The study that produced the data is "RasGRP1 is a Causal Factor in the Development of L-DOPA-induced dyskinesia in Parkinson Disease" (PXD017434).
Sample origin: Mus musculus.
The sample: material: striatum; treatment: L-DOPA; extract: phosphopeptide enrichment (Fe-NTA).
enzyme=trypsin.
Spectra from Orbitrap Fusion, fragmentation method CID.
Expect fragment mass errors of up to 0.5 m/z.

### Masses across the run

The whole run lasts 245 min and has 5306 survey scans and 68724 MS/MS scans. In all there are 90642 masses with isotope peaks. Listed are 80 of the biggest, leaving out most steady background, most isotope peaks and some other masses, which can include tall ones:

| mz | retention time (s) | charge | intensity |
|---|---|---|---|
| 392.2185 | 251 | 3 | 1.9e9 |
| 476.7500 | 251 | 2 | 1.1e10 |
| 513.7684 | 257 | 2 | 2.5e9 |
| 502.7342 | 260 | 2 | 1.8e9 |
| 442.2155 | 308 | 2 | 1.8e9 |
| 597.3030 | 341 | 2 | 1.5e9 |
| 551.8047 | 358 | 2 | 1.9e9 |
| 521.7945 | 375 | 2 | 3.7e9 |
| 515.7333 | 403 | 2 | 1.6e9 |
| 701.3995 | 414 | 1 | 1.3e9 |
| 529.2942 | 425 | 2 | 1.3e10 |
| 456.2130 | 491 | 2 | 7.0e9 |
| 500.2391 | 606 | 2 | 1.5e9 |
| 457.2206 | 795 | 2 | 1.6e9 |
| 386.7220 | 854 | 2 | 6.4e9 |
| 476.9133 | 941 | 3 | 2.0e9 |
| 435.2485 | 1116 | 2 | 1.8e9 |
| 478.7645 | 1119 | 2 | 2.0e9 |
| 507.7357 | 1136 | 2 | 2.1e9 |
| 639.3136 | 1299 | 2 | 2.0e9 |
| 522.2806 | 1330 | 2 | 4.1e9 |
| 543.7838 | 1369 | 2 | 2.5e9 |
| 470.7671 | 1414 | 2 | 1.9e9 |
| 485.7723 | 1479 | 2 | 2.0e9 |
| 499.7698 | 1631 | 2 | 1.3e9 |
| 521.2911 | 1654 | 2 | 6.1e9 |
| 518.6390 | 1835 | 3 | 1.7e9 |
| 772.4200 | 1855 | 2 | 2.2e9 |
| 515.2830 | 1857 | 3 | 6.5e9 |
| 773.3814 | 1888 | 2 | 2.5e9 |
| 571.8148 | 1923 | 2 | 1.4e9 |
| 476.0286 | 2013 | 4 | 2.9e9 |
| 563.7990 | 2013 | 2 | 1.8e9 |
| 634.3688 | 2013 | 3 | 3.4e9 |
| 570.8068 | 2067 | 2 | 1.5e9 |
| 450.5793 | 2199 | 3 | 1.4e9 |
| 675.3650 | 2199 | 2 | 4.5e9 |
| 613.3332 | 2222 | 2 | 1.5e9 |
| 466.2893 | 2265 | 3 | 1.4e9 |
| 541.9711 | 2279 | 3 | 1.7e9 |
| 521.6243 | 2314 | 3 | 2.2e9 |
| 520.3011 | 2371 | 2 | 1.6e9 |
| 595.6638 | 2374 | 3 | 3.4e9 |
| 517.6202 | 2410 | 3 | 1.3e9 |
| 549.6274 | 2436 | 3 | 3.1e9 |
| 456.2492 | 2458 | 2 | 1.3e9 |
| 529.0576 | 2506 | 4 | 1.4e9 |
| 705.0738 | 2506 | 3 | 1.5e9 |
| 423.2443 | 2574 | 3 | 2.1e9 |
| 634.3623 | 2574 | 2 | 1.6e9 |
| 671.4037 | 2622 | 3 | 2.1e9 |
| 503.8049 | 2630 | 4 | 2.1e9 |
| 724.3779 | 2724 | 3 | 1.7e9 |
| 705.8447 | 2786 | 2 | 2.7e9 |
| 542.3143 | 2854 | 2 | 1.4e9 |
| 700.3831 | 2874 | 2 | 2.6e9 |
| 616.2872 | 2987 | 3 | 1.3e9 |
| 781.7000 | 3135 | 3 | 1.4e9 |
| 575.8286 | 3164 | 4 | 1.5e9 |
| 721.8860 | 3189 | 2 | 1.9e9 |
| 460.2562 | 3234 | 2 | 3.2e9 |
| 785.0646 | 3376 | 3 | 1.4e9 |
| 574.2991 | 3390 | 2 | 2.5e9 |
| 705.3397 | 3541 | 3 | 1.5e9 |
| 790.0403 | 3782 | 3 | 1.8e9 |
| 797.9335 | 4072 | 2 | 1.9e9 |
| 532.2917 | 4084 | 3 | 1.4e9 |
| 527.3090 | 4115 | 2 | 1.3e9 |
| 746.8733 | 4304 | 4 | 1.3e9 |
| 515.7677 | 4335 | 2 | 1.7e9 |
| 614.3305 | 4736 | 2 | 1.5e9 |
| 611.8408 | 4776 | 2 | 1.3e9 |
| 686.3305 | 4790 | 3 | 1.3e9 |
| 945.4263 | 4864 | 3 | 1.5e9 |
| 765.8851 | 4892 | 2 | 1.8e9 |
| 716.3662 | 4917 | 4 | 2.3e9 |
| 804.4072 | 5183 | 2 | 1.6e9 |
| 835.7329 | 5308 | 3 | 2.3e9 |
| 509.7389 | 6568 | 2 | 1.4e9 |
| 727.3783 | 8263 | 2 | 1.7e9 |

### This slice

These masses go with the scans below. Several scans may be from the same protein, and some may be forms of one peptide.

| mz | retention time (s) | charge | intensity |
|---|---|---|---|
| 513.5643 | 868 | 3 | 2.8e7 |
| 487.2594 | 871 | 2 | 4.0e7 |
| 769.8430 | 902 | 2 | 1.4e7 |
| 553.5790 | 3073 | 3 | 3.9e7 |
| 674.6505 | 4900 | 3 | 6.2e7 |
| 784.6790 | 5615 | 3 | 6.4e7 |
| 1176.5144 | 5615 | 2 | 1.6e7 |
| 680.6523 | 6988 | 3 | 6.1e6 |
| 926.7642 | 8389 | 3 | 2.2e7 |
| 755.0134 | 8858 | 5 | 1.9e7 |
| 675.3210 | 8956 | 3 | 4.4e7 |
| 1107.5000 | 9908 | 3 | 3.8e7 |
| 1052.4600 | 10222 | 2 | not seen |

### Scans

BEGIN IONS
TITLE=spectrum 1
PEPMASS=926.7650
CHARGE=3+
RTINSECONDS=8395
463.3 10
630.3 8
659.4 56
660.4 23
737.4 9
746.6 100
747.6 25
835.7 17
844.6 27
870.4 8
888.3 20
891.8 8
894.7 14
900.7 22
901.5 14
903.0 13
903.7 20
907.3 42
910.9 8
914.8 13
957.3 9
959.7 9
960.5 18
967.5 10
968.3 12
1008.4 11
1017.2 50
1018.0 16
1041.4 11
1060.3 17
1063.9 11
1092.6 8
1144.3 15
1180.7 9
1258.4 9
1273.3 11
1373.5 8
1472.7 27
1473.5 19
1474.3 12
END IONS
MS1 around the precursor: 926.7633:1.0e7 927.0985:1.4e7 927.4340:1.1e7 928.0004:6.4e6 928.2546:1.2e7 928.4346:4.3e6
What each peak is: 463.3 (y2) | 659.4 (y4) | 660.4 (y4 isotope) | 746.6 (y5) | 747.6 (y5 isotope) | 844.6 (b13++) | 960.5 (y7) | 967.5 (b15++) | 1017.2 (b16++) | 1060.3 (b18-H3PO4++ or b17++) | 1258.4 (b9) | 1373.5 (b10) | 1472.7 (b11) | 1473.5 (b11 isotope)
Candidates: {"[TMT6plex]-SNS[Phospho]LDDSTEDVQSMDVSPVSK[TMT6plex]": "50%", "[TMT6plex]-S[Phospho]NSLDDSTEDVQSMDVSPVSK[TMT6plex]": "20%", "[TMT6plex]-SNSLDDS[Phospho]TEDVQSMDVSPVSK[TMT6plex]": "15%", "[TMT6plex]-SNSLDDST[Phospho]EDVQSMDVSPVSK[TMT6plex]": "5%"}
The peaks do not settle the modification site.

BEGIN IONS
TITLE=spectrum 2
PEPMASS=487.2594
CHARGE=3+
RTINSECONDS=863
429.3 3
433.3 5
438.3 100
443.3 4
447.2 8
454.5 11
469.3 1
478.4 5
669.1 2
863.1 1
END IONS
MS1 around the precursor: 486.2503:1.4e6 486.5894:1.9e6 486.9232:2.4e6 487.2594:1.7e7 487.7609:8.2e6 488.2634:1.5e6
What each peak is: no ion series assigned
Candidates: no peptide assigned

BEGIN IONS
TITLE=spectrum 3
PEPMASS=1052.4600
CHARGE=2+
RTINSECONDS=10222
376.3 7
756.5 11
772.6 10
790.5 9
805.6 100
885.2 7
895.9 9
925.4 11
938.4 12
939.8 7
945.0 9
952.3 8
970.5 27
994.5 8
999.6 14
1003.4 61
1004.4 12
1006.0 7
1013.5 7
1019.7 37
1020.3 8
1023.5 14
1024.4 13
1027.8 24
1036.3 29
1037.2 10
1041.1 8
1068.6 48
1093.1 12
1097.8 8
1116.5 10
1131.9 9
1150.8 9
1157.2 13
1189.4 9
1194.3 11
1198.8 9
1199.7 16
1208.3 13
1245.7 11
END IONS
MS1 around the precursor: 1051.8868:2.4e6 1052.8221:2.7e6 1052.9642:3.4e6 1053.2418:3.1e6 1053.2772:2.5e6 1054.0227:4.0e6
What each peak is: 376.3 (y1) | 772.6 (y5-H2O or b7-H2O) | 790.5 (y5 or b7) | 805.6 (y12++) | 895.9 (y13++) | 938.4 (b9-H3PO4) | 952.3 (y14++) | 970.5 (y7-H3PO4) | 1003.4 (precursor-H3PO4++) | 1036.3 (b9) | 1037.2 (b9 isotope) | 1068.6 (y7) | 1199.7 (y8)
Candidates: {"[Acetyl]-SALT[Phospho]PPTDMPT[Phospho]PTTDK[TMT6plex]": "75%", "[Acetyl]-SALT[Phospho]PPTDMPTPTT[Phospho]DK[TMT6plex]": "10%", "[Acetyl]-S[Phospho]ALTPPTDMPT[Phospho]PTTDK[TMT6plex]": "5%", "[Acetyl]-SALT[Phospho]PPTDMPTPT[Phospho]TDK[TMT6plex]": "5%"}
The peaks do not settle the modification site.

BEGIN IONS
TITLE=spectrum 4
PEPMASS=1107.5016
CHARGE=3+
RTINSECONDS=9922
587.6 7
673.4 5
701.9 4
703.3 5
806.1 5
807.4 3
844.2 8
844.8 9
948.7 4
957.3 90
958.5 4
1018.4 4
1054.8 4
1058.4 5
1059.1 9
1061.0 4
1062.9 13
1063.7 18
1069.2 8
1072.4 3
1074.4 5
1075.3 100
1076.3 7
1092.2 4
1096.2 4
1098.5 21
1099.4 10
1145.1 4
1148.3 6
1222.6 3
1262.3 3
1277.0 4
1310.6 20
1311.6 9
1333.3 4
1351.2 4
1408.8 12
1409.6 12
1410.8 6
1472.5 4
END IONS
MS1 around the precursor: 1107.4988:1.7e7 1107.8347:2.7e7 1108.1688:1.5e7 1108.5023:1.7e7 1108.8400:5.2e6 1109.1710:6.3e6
What each peak is: 587.6 (b3) | 844.2 (y14++) | 957.3 (y16++) | 1062.9 (y18++) | 1075.3 (precursor-H3PO4+++) | 1098.5 (b17-H2O++ or b8-H3PO4) | 1222.6 (y10) | 1310.6 (y22++) | 1351.2 (b21++) | 1408.8 (b10) | 1409.6 (b10 isotope)
Candidates: {"[TMT6plex]-ELDDISLT[Phospho]PDPEPTHEDPNYLMANER": "60%", "[TMT6plex]-ELDDIS[Phospho]LTPDPEPTHEDPNYLMANER": "30%"}
The peaks do not settle the modification site.

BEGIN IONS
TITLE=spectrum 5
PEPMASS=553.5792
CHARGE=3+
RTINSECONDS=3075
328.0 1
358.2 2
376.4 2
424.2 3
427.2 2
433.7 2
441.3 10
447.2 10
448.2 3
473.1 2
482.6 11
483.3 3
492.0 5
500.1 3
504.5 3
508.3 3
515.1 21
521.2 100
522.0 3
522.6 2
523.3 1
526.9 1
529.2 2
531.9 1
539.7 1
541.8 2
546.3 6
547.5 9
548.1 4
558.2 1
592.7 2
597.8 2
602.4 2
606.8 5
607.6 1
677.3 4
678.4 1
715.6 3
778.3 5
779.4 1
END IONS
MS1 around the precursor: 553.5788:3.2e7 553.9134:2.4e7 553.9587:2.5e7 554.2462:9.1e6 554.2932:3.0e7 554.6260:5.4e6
What each peak is: 441.3 (b5++) | 447.2 (y4) | 448.2 (y4 isotope) | 482.6 (b6-H2O++) | 508.3 (b7-H3PO4++) | 521.2 (precursor-H3PO4+++) | 529.2 (y5-NH3) | 546.3 (y5) | 547.5 (precursor-H2O+++) | 606.8 (b8++) | 677.3 (y6) | 678.4 (y6 isotope) | 778.3 (y7) | 779.4 (y7 isotope)
Candidates: {"[TMT6plex]-SHS[Phospho]METMVGSQR": "55%", "[TMT6plex]-S[Phospho]HSMETMVGSQR": "40%"}
The peaks do not settle the modification site.

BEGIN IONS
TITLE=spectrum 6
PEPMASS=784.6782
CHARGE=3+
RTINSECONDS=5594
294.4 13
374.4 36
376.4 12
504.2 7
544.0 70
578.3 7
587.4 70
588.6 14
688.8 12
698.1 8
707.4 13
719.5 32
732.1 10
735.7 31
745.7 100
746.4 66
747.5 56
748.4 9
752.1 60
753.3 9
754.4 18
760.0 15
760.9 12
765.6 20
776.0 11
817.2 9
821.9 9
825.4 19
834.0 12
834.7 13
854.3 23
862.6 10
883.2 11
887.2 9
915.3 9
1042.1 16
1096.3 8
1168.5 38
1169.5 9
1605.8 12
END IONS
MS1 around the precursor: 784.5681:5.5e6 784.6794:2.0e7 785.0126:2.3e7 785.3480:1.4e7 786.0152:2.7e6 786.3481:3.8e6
What each peak is: 294.4 (y3++) | 374.4 (y4++) | 376.4 (y1) | 544.0 (y7++) | 578.3 (y8-H3PO4++) | 587.4 (y3) | 698.1 (b11-H3PO4++) | 719.5 (y10++) | 752.1 (precursor-H3PO4+++) | 754.4 (b12-H3PO4++) | 834.7 (b13-H3PO4++) | 883.2 (b14-H3PO4++) | 915.3 (b6) | 1168.5 (b9-H3PO4) | 1169.5 (b9-H3PO4 isotope) | 1605.8 (b12)
Candidates: {"[TMT6plex]-SETS[Phospho]SNPSS[Phospho]PEIC[Carbamidomethyl]PNK[TMT6plex]": "35%", "[TMT6plex]-SETSS[Phospho]NPSS[Phospho]PEIC[Carbamidomethyl]PNK[TMT6plex]": "25%", "[TMT6plex]-S[Phospho]ETSSNPSS[Phospho]PEIC[Carbamidomethyl]PNK[TMT6plex]": "10%", "[TMT6plex]-SET[Phospho]SSNPSS[Phospho]PEIC[Carbamidomethyl]PNK[TMT6plex]": "10%", "none of these": "20%"}
The peaks do not settle the modification site.

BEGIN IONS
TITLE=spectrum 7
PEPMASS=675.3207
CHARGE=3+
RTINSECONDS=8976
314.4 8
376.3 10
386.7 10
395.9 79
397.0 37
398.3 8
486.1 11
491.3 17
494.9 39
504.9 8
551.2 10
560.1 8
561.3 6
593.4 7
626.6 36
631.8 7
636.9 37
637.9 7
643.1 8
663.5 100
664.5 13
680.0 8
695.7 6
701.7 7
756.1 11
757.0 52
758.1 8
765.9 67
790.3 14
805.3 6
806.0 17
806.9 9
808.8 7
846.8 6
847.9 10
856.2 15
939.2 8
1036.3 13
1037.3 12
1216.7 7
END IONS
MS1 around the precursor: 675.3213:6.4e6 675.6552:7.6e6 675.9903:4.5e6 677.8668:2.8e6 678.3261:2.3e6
What each peak is: 376.3 (y1) | 395.9 (y5++ or b7++) | 491.3 (y2) | 494.9 (y7++) | 643.1 (precursor-H3PO4+++) | 757.0 (y11++) | 790.3 (b7 or y5) | 805.3 (y12++) | 846.8 (y13-H2O++) | 856.2 (y13++) | 1036.3 (b9) | 1216.7 (y9-H2O)
Candidates: {"[Acetyl]-SALTPPT[Phospho]DMPTPTTDK[TMT6plex]": "75%", "[Acetyl]-SALTPPTDMPT[Phospho]PTTDK[TMT6plex]": "15%", "[Acetyl]-SALT[Phospho]PPTDMPTPTTDK[TMT6plex]": "5%"}
The peaks do not settle the modification site.

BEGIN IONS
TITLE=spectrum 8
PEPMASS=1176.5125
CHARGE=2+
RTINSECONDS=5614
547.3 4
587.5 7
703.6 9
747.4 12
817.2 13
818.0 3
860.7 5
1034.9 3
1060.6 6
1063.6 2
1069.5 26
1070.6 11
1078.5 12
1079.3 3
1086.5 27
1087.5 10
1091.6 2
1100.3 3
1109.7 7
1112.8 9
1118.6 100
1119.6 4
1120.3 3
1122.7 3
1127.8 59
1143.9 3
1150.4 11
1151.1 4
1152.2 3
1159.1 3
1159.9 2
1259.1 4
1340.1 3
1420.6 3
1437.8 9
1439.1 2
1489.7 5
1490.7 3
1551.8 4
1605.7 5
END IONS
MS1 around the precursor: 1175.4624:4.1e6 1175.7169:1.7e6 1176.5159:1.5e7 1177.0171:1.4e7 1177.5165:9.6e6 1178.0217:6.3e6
What each peak is: 547.3 (b3) | 587.5 (y3) | 703.6 (b5-H3PO4) | 747.4 (y4) | 817.2 (b6-H3PO4) | 860.7 (y5) | 1069.5 (y7-NH3) | 1070.6 (y7-NH3 isotope) | 1086.5 (y7) | 1087.5 (y7 isotope) | 1127.8 (precursor-H3PO4++) | 1420.6 (y10-NH3) | 1437.8 (y10) | 1551.8 (y11) | 1605.7 (b12)
Candidates: {"[TMT6plex]-SETSS[Phospho]NPSS[Phospho]PEIC[Carbamidomethyl]PNK[TMT6plex]": "40%", "[TMT6plex]-SETS[Phospho]SNPSS[Phospho]PEIC[Carbamidomethyl]PNK[TMT6plex]": "25%", "[TMT6plex]-SETSS[Phospho]NPS[Phospho]SPEIC[Carbamidomethyl]PNK[TMT6plex]": "10%", "[TMT6plex]-SETSSNPS[Phospho]S[Phospho]PEIC[Carbamidomethyl]PNK[TMT6plex]": "5%", "none of these": "20%"}
The peaks do not settle the modification site.

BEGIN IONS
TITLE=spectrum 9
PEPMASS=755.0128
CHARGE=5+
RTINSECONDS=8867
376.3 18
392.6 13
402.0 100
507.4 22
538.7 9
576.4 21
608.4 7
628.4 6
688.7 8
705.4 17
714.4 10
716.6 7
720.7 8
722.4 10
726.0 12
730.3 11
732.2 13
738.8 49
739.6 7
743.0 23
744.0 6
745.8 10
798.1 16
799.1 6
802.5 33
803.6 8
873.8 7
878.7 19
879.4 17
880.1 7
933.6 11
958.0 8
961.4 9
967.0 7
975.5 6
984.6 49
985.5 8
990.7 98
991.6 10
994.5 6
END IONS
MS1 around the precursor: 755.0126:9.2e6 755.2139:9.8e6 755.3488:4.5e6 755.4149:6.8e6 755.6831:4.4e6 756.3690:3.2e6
What each peak is: 376.3 (y1) | 402.0 (y5++) | 507.4 (y2) | 608.4 (y3) | 705.4 (y4) | 714.4 (y17+++) | 716.6 (b9++) | 802.5 (y5) | 803.6 (y5 isotope) | 990.7 (b23+++)
Candidates: {"[TMT6plex]-K[TMT6plex]QELANSSDVTLPDRPLS[Phospho]PPLTAPPTMK[TMT6plex]": "65%", "[TMT6plex]-K[TMT6plex]QELANSSDVTLPDRPLSPPLT[Phospho]APPTMK[TMT6plex]": "10%", "[TMT6plex]-K[TMT6plex]QELANSSDVT[Phospho]LPDRPLSPPLTAPPTMK[TMT6plex]": "5%", "none of these": "20%"}
The peaks do not settle the modification site.

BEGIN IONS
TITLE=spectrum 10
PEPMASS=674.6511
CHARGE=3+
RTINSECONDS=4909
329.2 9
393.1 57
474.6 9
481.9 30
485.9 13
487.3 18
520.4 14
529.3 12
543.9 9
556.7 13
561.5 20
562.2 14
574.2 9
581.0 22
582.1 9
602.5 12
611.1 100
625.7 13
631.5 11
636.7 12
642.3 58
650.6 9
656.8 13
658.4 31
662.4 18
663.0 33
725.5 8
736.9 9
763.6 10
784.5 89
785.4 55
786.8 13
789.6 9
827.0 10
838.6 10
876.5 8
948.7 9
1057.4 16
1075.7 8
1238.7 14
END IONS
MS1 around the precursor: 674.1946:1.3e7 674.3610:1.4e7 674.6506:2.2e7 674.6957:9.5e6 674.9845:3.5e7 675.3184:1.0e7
What each peak is: 329.2 (y3) | 393.1 (y8++) | 474.6 (y9++) | 487.3 (y5) | 529.3 (b9-H2O++) | 561.5 (y11++) | 574.2 (y6) | 611.1 (b10-H2O++) | 642.3 (precursor-H3PO4+++) | 784.5 (y8) | 785.4 (y8 isotope) | 827.0 (b16-H3PO4++) | 838.6 (b15-H2O++) | 1057.4 (b9-H2O) | 1238.7 (b10)
Candidates: {"[TMT6plex]-SSSVGS[Phospho]SSSYPISSAGPR": "20%", "[TMT6plex]-SSS[Phospho]VGSSSSYPISSAGPR": "20%", "[TMT6plex]-SS[Phospho]SVGSSSSYPISSAGPR": "15%", "[TMT6plex]-SSSVGSS[Phospho]SSYPISSAGPR": "15%", "none of these": "30%"}
The peaks do not settle the modification site.

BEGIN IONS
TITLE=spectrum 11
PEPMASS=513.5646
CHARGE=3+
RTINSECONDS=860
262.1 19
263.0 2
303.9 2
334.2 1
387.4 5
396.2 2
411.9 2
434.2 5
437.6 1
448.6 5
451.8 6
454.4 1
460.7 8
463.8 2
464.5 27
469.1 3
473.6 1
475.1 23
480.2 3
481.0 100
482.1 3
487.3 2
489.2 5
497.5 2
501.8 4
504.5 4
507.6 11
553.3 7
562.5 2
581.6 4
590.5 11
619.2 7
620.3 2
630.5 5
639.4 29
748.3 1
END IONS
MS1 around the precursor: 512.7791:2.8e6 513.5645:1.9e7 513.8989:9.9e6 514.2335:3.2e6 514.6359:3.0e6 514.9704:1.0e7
What each peak is: 262.1 (y2) | 434.2 (y4) | 451.8 (b6-H2O++) | 460.7 (b6++) | 481.0 (precursor-H3PO4+++) | 489.2 (b7++) | 504.5 (b8-H3PO4++) | 507.6 (precursor-H2O+++) | 553.3 (b8++) | 581.6 (b9++) | 590.5 (b10-H3PO4++) | 639.4 (b10++)
Candidates: {"[TMT6plex]-LHS[Phospho]GSEGQGDSR": "65%", "[TMT6plex]-LHSGS[Phospho]EGQGDSR": "35%"}
The peaks do not settle the modification site.

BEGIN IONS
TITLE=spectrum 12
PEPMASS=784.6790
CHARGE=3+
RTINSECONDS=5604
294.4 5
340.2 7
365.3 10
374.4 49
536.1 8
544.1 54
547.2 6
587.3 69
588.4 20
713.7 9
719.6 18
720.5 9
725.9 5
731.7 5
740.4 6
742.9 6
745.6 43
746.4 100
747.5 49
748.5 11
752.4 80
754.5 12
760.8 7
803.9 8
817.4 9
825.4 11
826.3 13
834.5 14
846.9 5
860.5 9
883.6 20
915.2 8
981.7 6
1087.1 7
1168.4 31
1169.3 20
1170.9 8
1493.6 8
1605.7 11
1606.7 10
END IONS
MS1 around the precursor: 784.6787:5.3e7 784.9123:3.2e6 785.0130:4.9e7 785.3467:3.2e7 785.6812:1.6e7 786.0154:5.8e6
What each peak is: 294.4 (y3++) | 374.4 (y4++) | 544.1 (y7++) | 547.2 (b3) | 587.3 (y3) | 588.4 (y3 isotope) | 719.6 (y10++) | 746.4 (b11++) | 752.4 (precursor-H3PO4+++) | 754.5 (b12-H3PO4++) | 817.4 (b6-H3PO4) | 834.5 (b13-H3PO4++) | 860.5 (y5) | 883.6 (b13++) | 915.2 (b6) | 1168.4 (b9-H3PO4) | 1169.3 (b9-H3PO4 isotope) | 1605.7 (b12) | 1606.7 (b12 isotope)
Candidates: {"[TMT6plex]-SETS[Phospho]SNPSS[Phospho]PEIC[Carbamidomethyl]PNK[TMT6plex]": "35%", "[TMT6plex]-SETSS[Phospho]NPSS[Phospho]PEIC[Carbamidomethyl]PNK[TMT6plex]": "20%", "[TMT6plex]-SETS[Phospho]SNPS[Phospho]SPEIC[Carbamidomethyl]PNK[TMT6plex]": "10%", "[TMT6plex]-SETSS[Phospho]NPS[Phospho]SPEIC[Carbamidomethyl]PNK[TMT6plex]": "5%", "none of these": "30%"}
The peaks do not settle the modification site.

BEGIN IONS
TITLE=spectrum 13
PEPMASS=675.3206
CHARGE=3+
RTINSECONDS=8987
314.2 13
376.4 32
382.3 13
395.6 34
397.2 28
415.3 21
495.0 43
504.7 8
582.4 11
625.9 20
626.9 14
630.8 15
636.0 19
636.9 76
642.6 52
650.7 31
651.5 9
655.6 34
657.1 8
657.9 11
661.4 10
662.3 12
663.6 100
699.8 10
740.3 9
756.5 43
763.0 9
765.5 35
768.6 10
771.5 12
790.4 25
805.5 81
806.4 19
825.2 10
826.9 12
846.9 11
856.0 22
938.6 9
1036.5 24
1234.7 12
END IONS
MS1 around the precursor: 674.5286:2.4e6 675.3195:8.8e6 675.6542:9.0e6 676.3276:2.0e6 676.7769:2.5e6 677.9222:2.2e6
What each peak is: 314.2 (b3) | 376.4 (y1) | 395.6 (y5++ or b7++) | 397.2 (b4-H2O) | 415.3 (b4) | 495.0 (y7++) | 642.6 (precursor-H3PO4+++) | 790.4 (b7) | 805.5 (y12++) | 825.2 (b15++) | 846.9 (y13-H2O++) | 856.0 (y13++) | 1036.5 (b9) | 1234.7 (y9)
Candidates: {"[Acetyl]-SALTPPT[Phospho]DMPTPTTDK[TMT6plex]": "60%", "[Acetyl]-SALTPPTDMPT[Phospho]PTTDK[TMT6plex]": "30%"}
The peaks do not settle the modification site.

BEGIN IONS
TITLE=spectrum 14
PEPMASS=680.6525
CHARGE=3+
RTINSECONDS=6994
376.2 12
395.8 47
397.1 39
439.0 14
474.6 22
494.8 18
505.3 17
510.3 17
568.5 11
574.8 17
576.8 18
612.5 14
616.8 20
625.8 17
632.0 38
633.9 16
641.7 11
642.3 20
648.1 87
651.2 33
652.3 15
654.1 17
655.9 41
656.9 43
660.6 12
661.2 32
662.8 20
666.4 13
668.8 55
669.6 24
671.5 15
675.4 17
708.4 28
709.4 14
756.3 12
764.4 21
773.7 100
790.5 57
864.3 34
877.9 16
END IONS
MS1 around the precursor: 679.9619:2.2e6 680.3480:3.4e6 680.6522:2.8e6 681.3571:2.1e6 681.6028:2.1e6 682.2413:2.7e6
What each peak is: 376.2 (y1) | 395.8 (y5++ or b7++) | 397.1 (b4-H3PO4) | 494.8 (y7++) | 568.5 (y8++) | 576.8 (b11-H3PO4++) | 616.8 (b11-H2O++ or y9-H2O++) | 648.1 (precursor-H3PO4+++) | 773.7 (y12++) | 790.5 (y5) | 864.3 (y13++)
Candidates: {"[Acetyl]-SALT[Phospho]PPTDM[Oxidation]PTPTTDK[TMT6plex]": "45%", "[Acetyl]-S[Phospho]ALTPPTDM[Oxidation]PTPTTDK[TMT6plex]": "30%", "[Acetyl]-SALTPPT[Phospho]DM[Oxidation]PTPTTDK[TMT6plex]": "15%"}
The peaks do not settle the modification site.

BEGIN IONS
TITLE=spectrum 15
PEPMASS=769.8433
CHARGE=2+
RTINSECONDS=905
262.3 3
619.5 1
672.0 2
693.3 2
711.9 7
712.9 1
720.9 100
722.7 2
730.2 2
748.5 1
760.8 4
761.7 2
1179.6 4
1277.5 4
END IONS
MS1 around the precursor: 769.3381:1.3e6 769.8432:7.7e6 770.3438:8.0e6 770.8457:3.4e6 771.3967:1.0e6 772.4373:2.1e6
What each peak is: 262.3 (y2) | 693.3 (b5-H3PO4) | 720.9 (precursor-H3PO4++) | 760.8 (precursor-H2O++) | 1277.5 (b10)
Candidates: {"[TMT6plex]-LHSGS[Phospho]EGQGDSR": "45%", "[TMT6plex]-LHS[Phospho]GSEGQGDSR": "40%"}
The peaks do not settle the modification site.

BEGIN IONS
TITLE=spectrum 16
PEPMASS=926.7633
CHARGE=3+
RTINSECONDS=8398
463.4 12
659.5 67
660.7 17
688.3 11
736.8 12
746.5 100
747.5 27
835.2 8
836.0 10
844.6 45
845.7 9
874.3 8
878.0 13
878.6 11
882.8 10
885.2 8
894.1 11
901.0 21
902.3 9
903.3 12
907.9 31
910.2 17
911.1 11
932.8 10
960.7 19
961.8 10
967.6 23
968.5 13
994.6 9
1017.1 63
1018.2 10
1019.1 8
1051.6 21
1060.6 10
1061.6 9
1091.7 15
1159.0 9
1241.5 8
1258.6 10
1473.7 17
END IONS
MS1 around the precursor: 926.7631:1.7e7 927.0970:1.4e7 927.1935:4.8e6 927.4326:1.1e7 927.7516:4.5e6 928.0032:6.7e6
What each peak is: 463.4 (y2) | 659.5 (y4) | 660.7 (y4 isotope) | 736.8 (b11++) | 746.5 (y5) | 747.5 (y5 isotope) | 844.6 (b13++) | 901.0 (b14-H2O++) | 910.2 (b14++) | 960.7 (y7) | 961.8 (y7 isotope) | 967.6 (b15++) | 1017.1 (b16++) | 1051.6 (b17-H2O++) | 1060.6 (b17++) | 1091.7 (y8) | 1241.5 (b9-NH3) | 1258.6 (b9)
Candidates: {"[TMT6plex]-SNS[Phospho]LDDSTEDVQSMDVSPVSK[TMT6plex]": "40%", "[TMT6plex]-S[Phospho]NSLDDSTEDVQSMDVSPVSK[TMT6plex]": "40%", "[TMT6plex]-SNSLDDS[Phospho]TEDVQSMDVSPVSK[TMT6plex]": "10%", "none of these": "10%"}
The peaks do not settle the modification site.

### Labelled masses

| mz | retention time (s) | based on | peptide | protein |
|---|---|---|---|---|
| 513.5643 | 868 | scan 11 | [TMT6plex]-LHS[Phospho]GSEGQGDSR (site uncertain) | Rap1gap2 |
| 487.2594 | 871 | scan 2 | not assigned | - |
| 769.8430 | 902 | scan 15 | [TMT6plex]-LHSGS[Phospho]EGQGDSR (site uncertain) | Rap1gap2 |
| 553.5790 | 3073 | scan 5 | [TMT6plex]-SHS[Phospho]METMVGSQR (site uncertain) | Rap1gap2 |
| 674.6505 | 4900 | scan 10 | [TMT6plex]-SSSVGS[Phospho]SSSYPISSAGPR (only a guess) | Plec, if the peptide is right |
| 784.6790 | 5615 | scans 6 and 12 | [TMT6plex]-SETS[Phospho]SNPSS[Phospho]PEIC[Carbamidomethyl]PNK[TMT6plex] (site uncertain) | Rap1gap2 |
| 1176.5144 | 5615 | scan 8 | [TMT6plex]-SETSS[Phospho]NPSS[Phospho]PEIC[Carbamidomethyl]PNK[TMT6plex] (only a guess) | Rap1gap2, if the peptide is right |
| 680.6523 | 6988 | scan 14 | [Acetyl]-SALT[Phospho]PPTDM[Oxidation]PTPTTDK[TMT6plex] (site uncertain) | Rufy3 |
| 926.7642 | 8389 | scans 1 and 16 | [TMT6plex]-SNS[Phospho]LDDSTEDVQSMDVSPVSK[TMT6plex] (site uncertain) | Map7d2 |
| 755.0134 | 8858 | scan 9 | [TMT6plex]-K[TMT6plex]QELANSSDVTLPDRPLS[Phospho]PPLTAPPTMK[TMT6plex] (site uncertain) | Rap1gap2 |
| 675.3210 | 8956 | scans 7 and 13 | [Acetyl]-SALTPPT[Phospho]DMPTPTTDK[TMT6plex] (site uncertain) | Rufy3 |
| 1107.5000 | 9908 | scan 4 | [TMT6plex]-ELDDISLT[Phospho]PDPEPTHEDPNYLMANER (site uncertain) | Rufy3 |
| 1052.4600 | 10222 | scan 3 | [Acetyl]-SALT[Phospho]PPTDMPT[Phospho]PTTDK[TMT6plex] (site uncertain) | Rufy3 |

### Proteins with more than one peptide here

- Scans 3, 4, 7, 13 and 14: 2 peptides of Protein RUFY3 (Rufy3, Q9D394). These scans cover residues 2-17 and 44-69 of its 469 residues.
- Scans 5, 6, 9, 11 and 15: 4 peptides of Rap1 GTPase-activating protein 2 (Rap1gap2, Q5SVL6). These scans cover residues 9-36, 486-497, 551-562 and 586-601 of its 712 residues. Scans 8 and 12 may belong here too.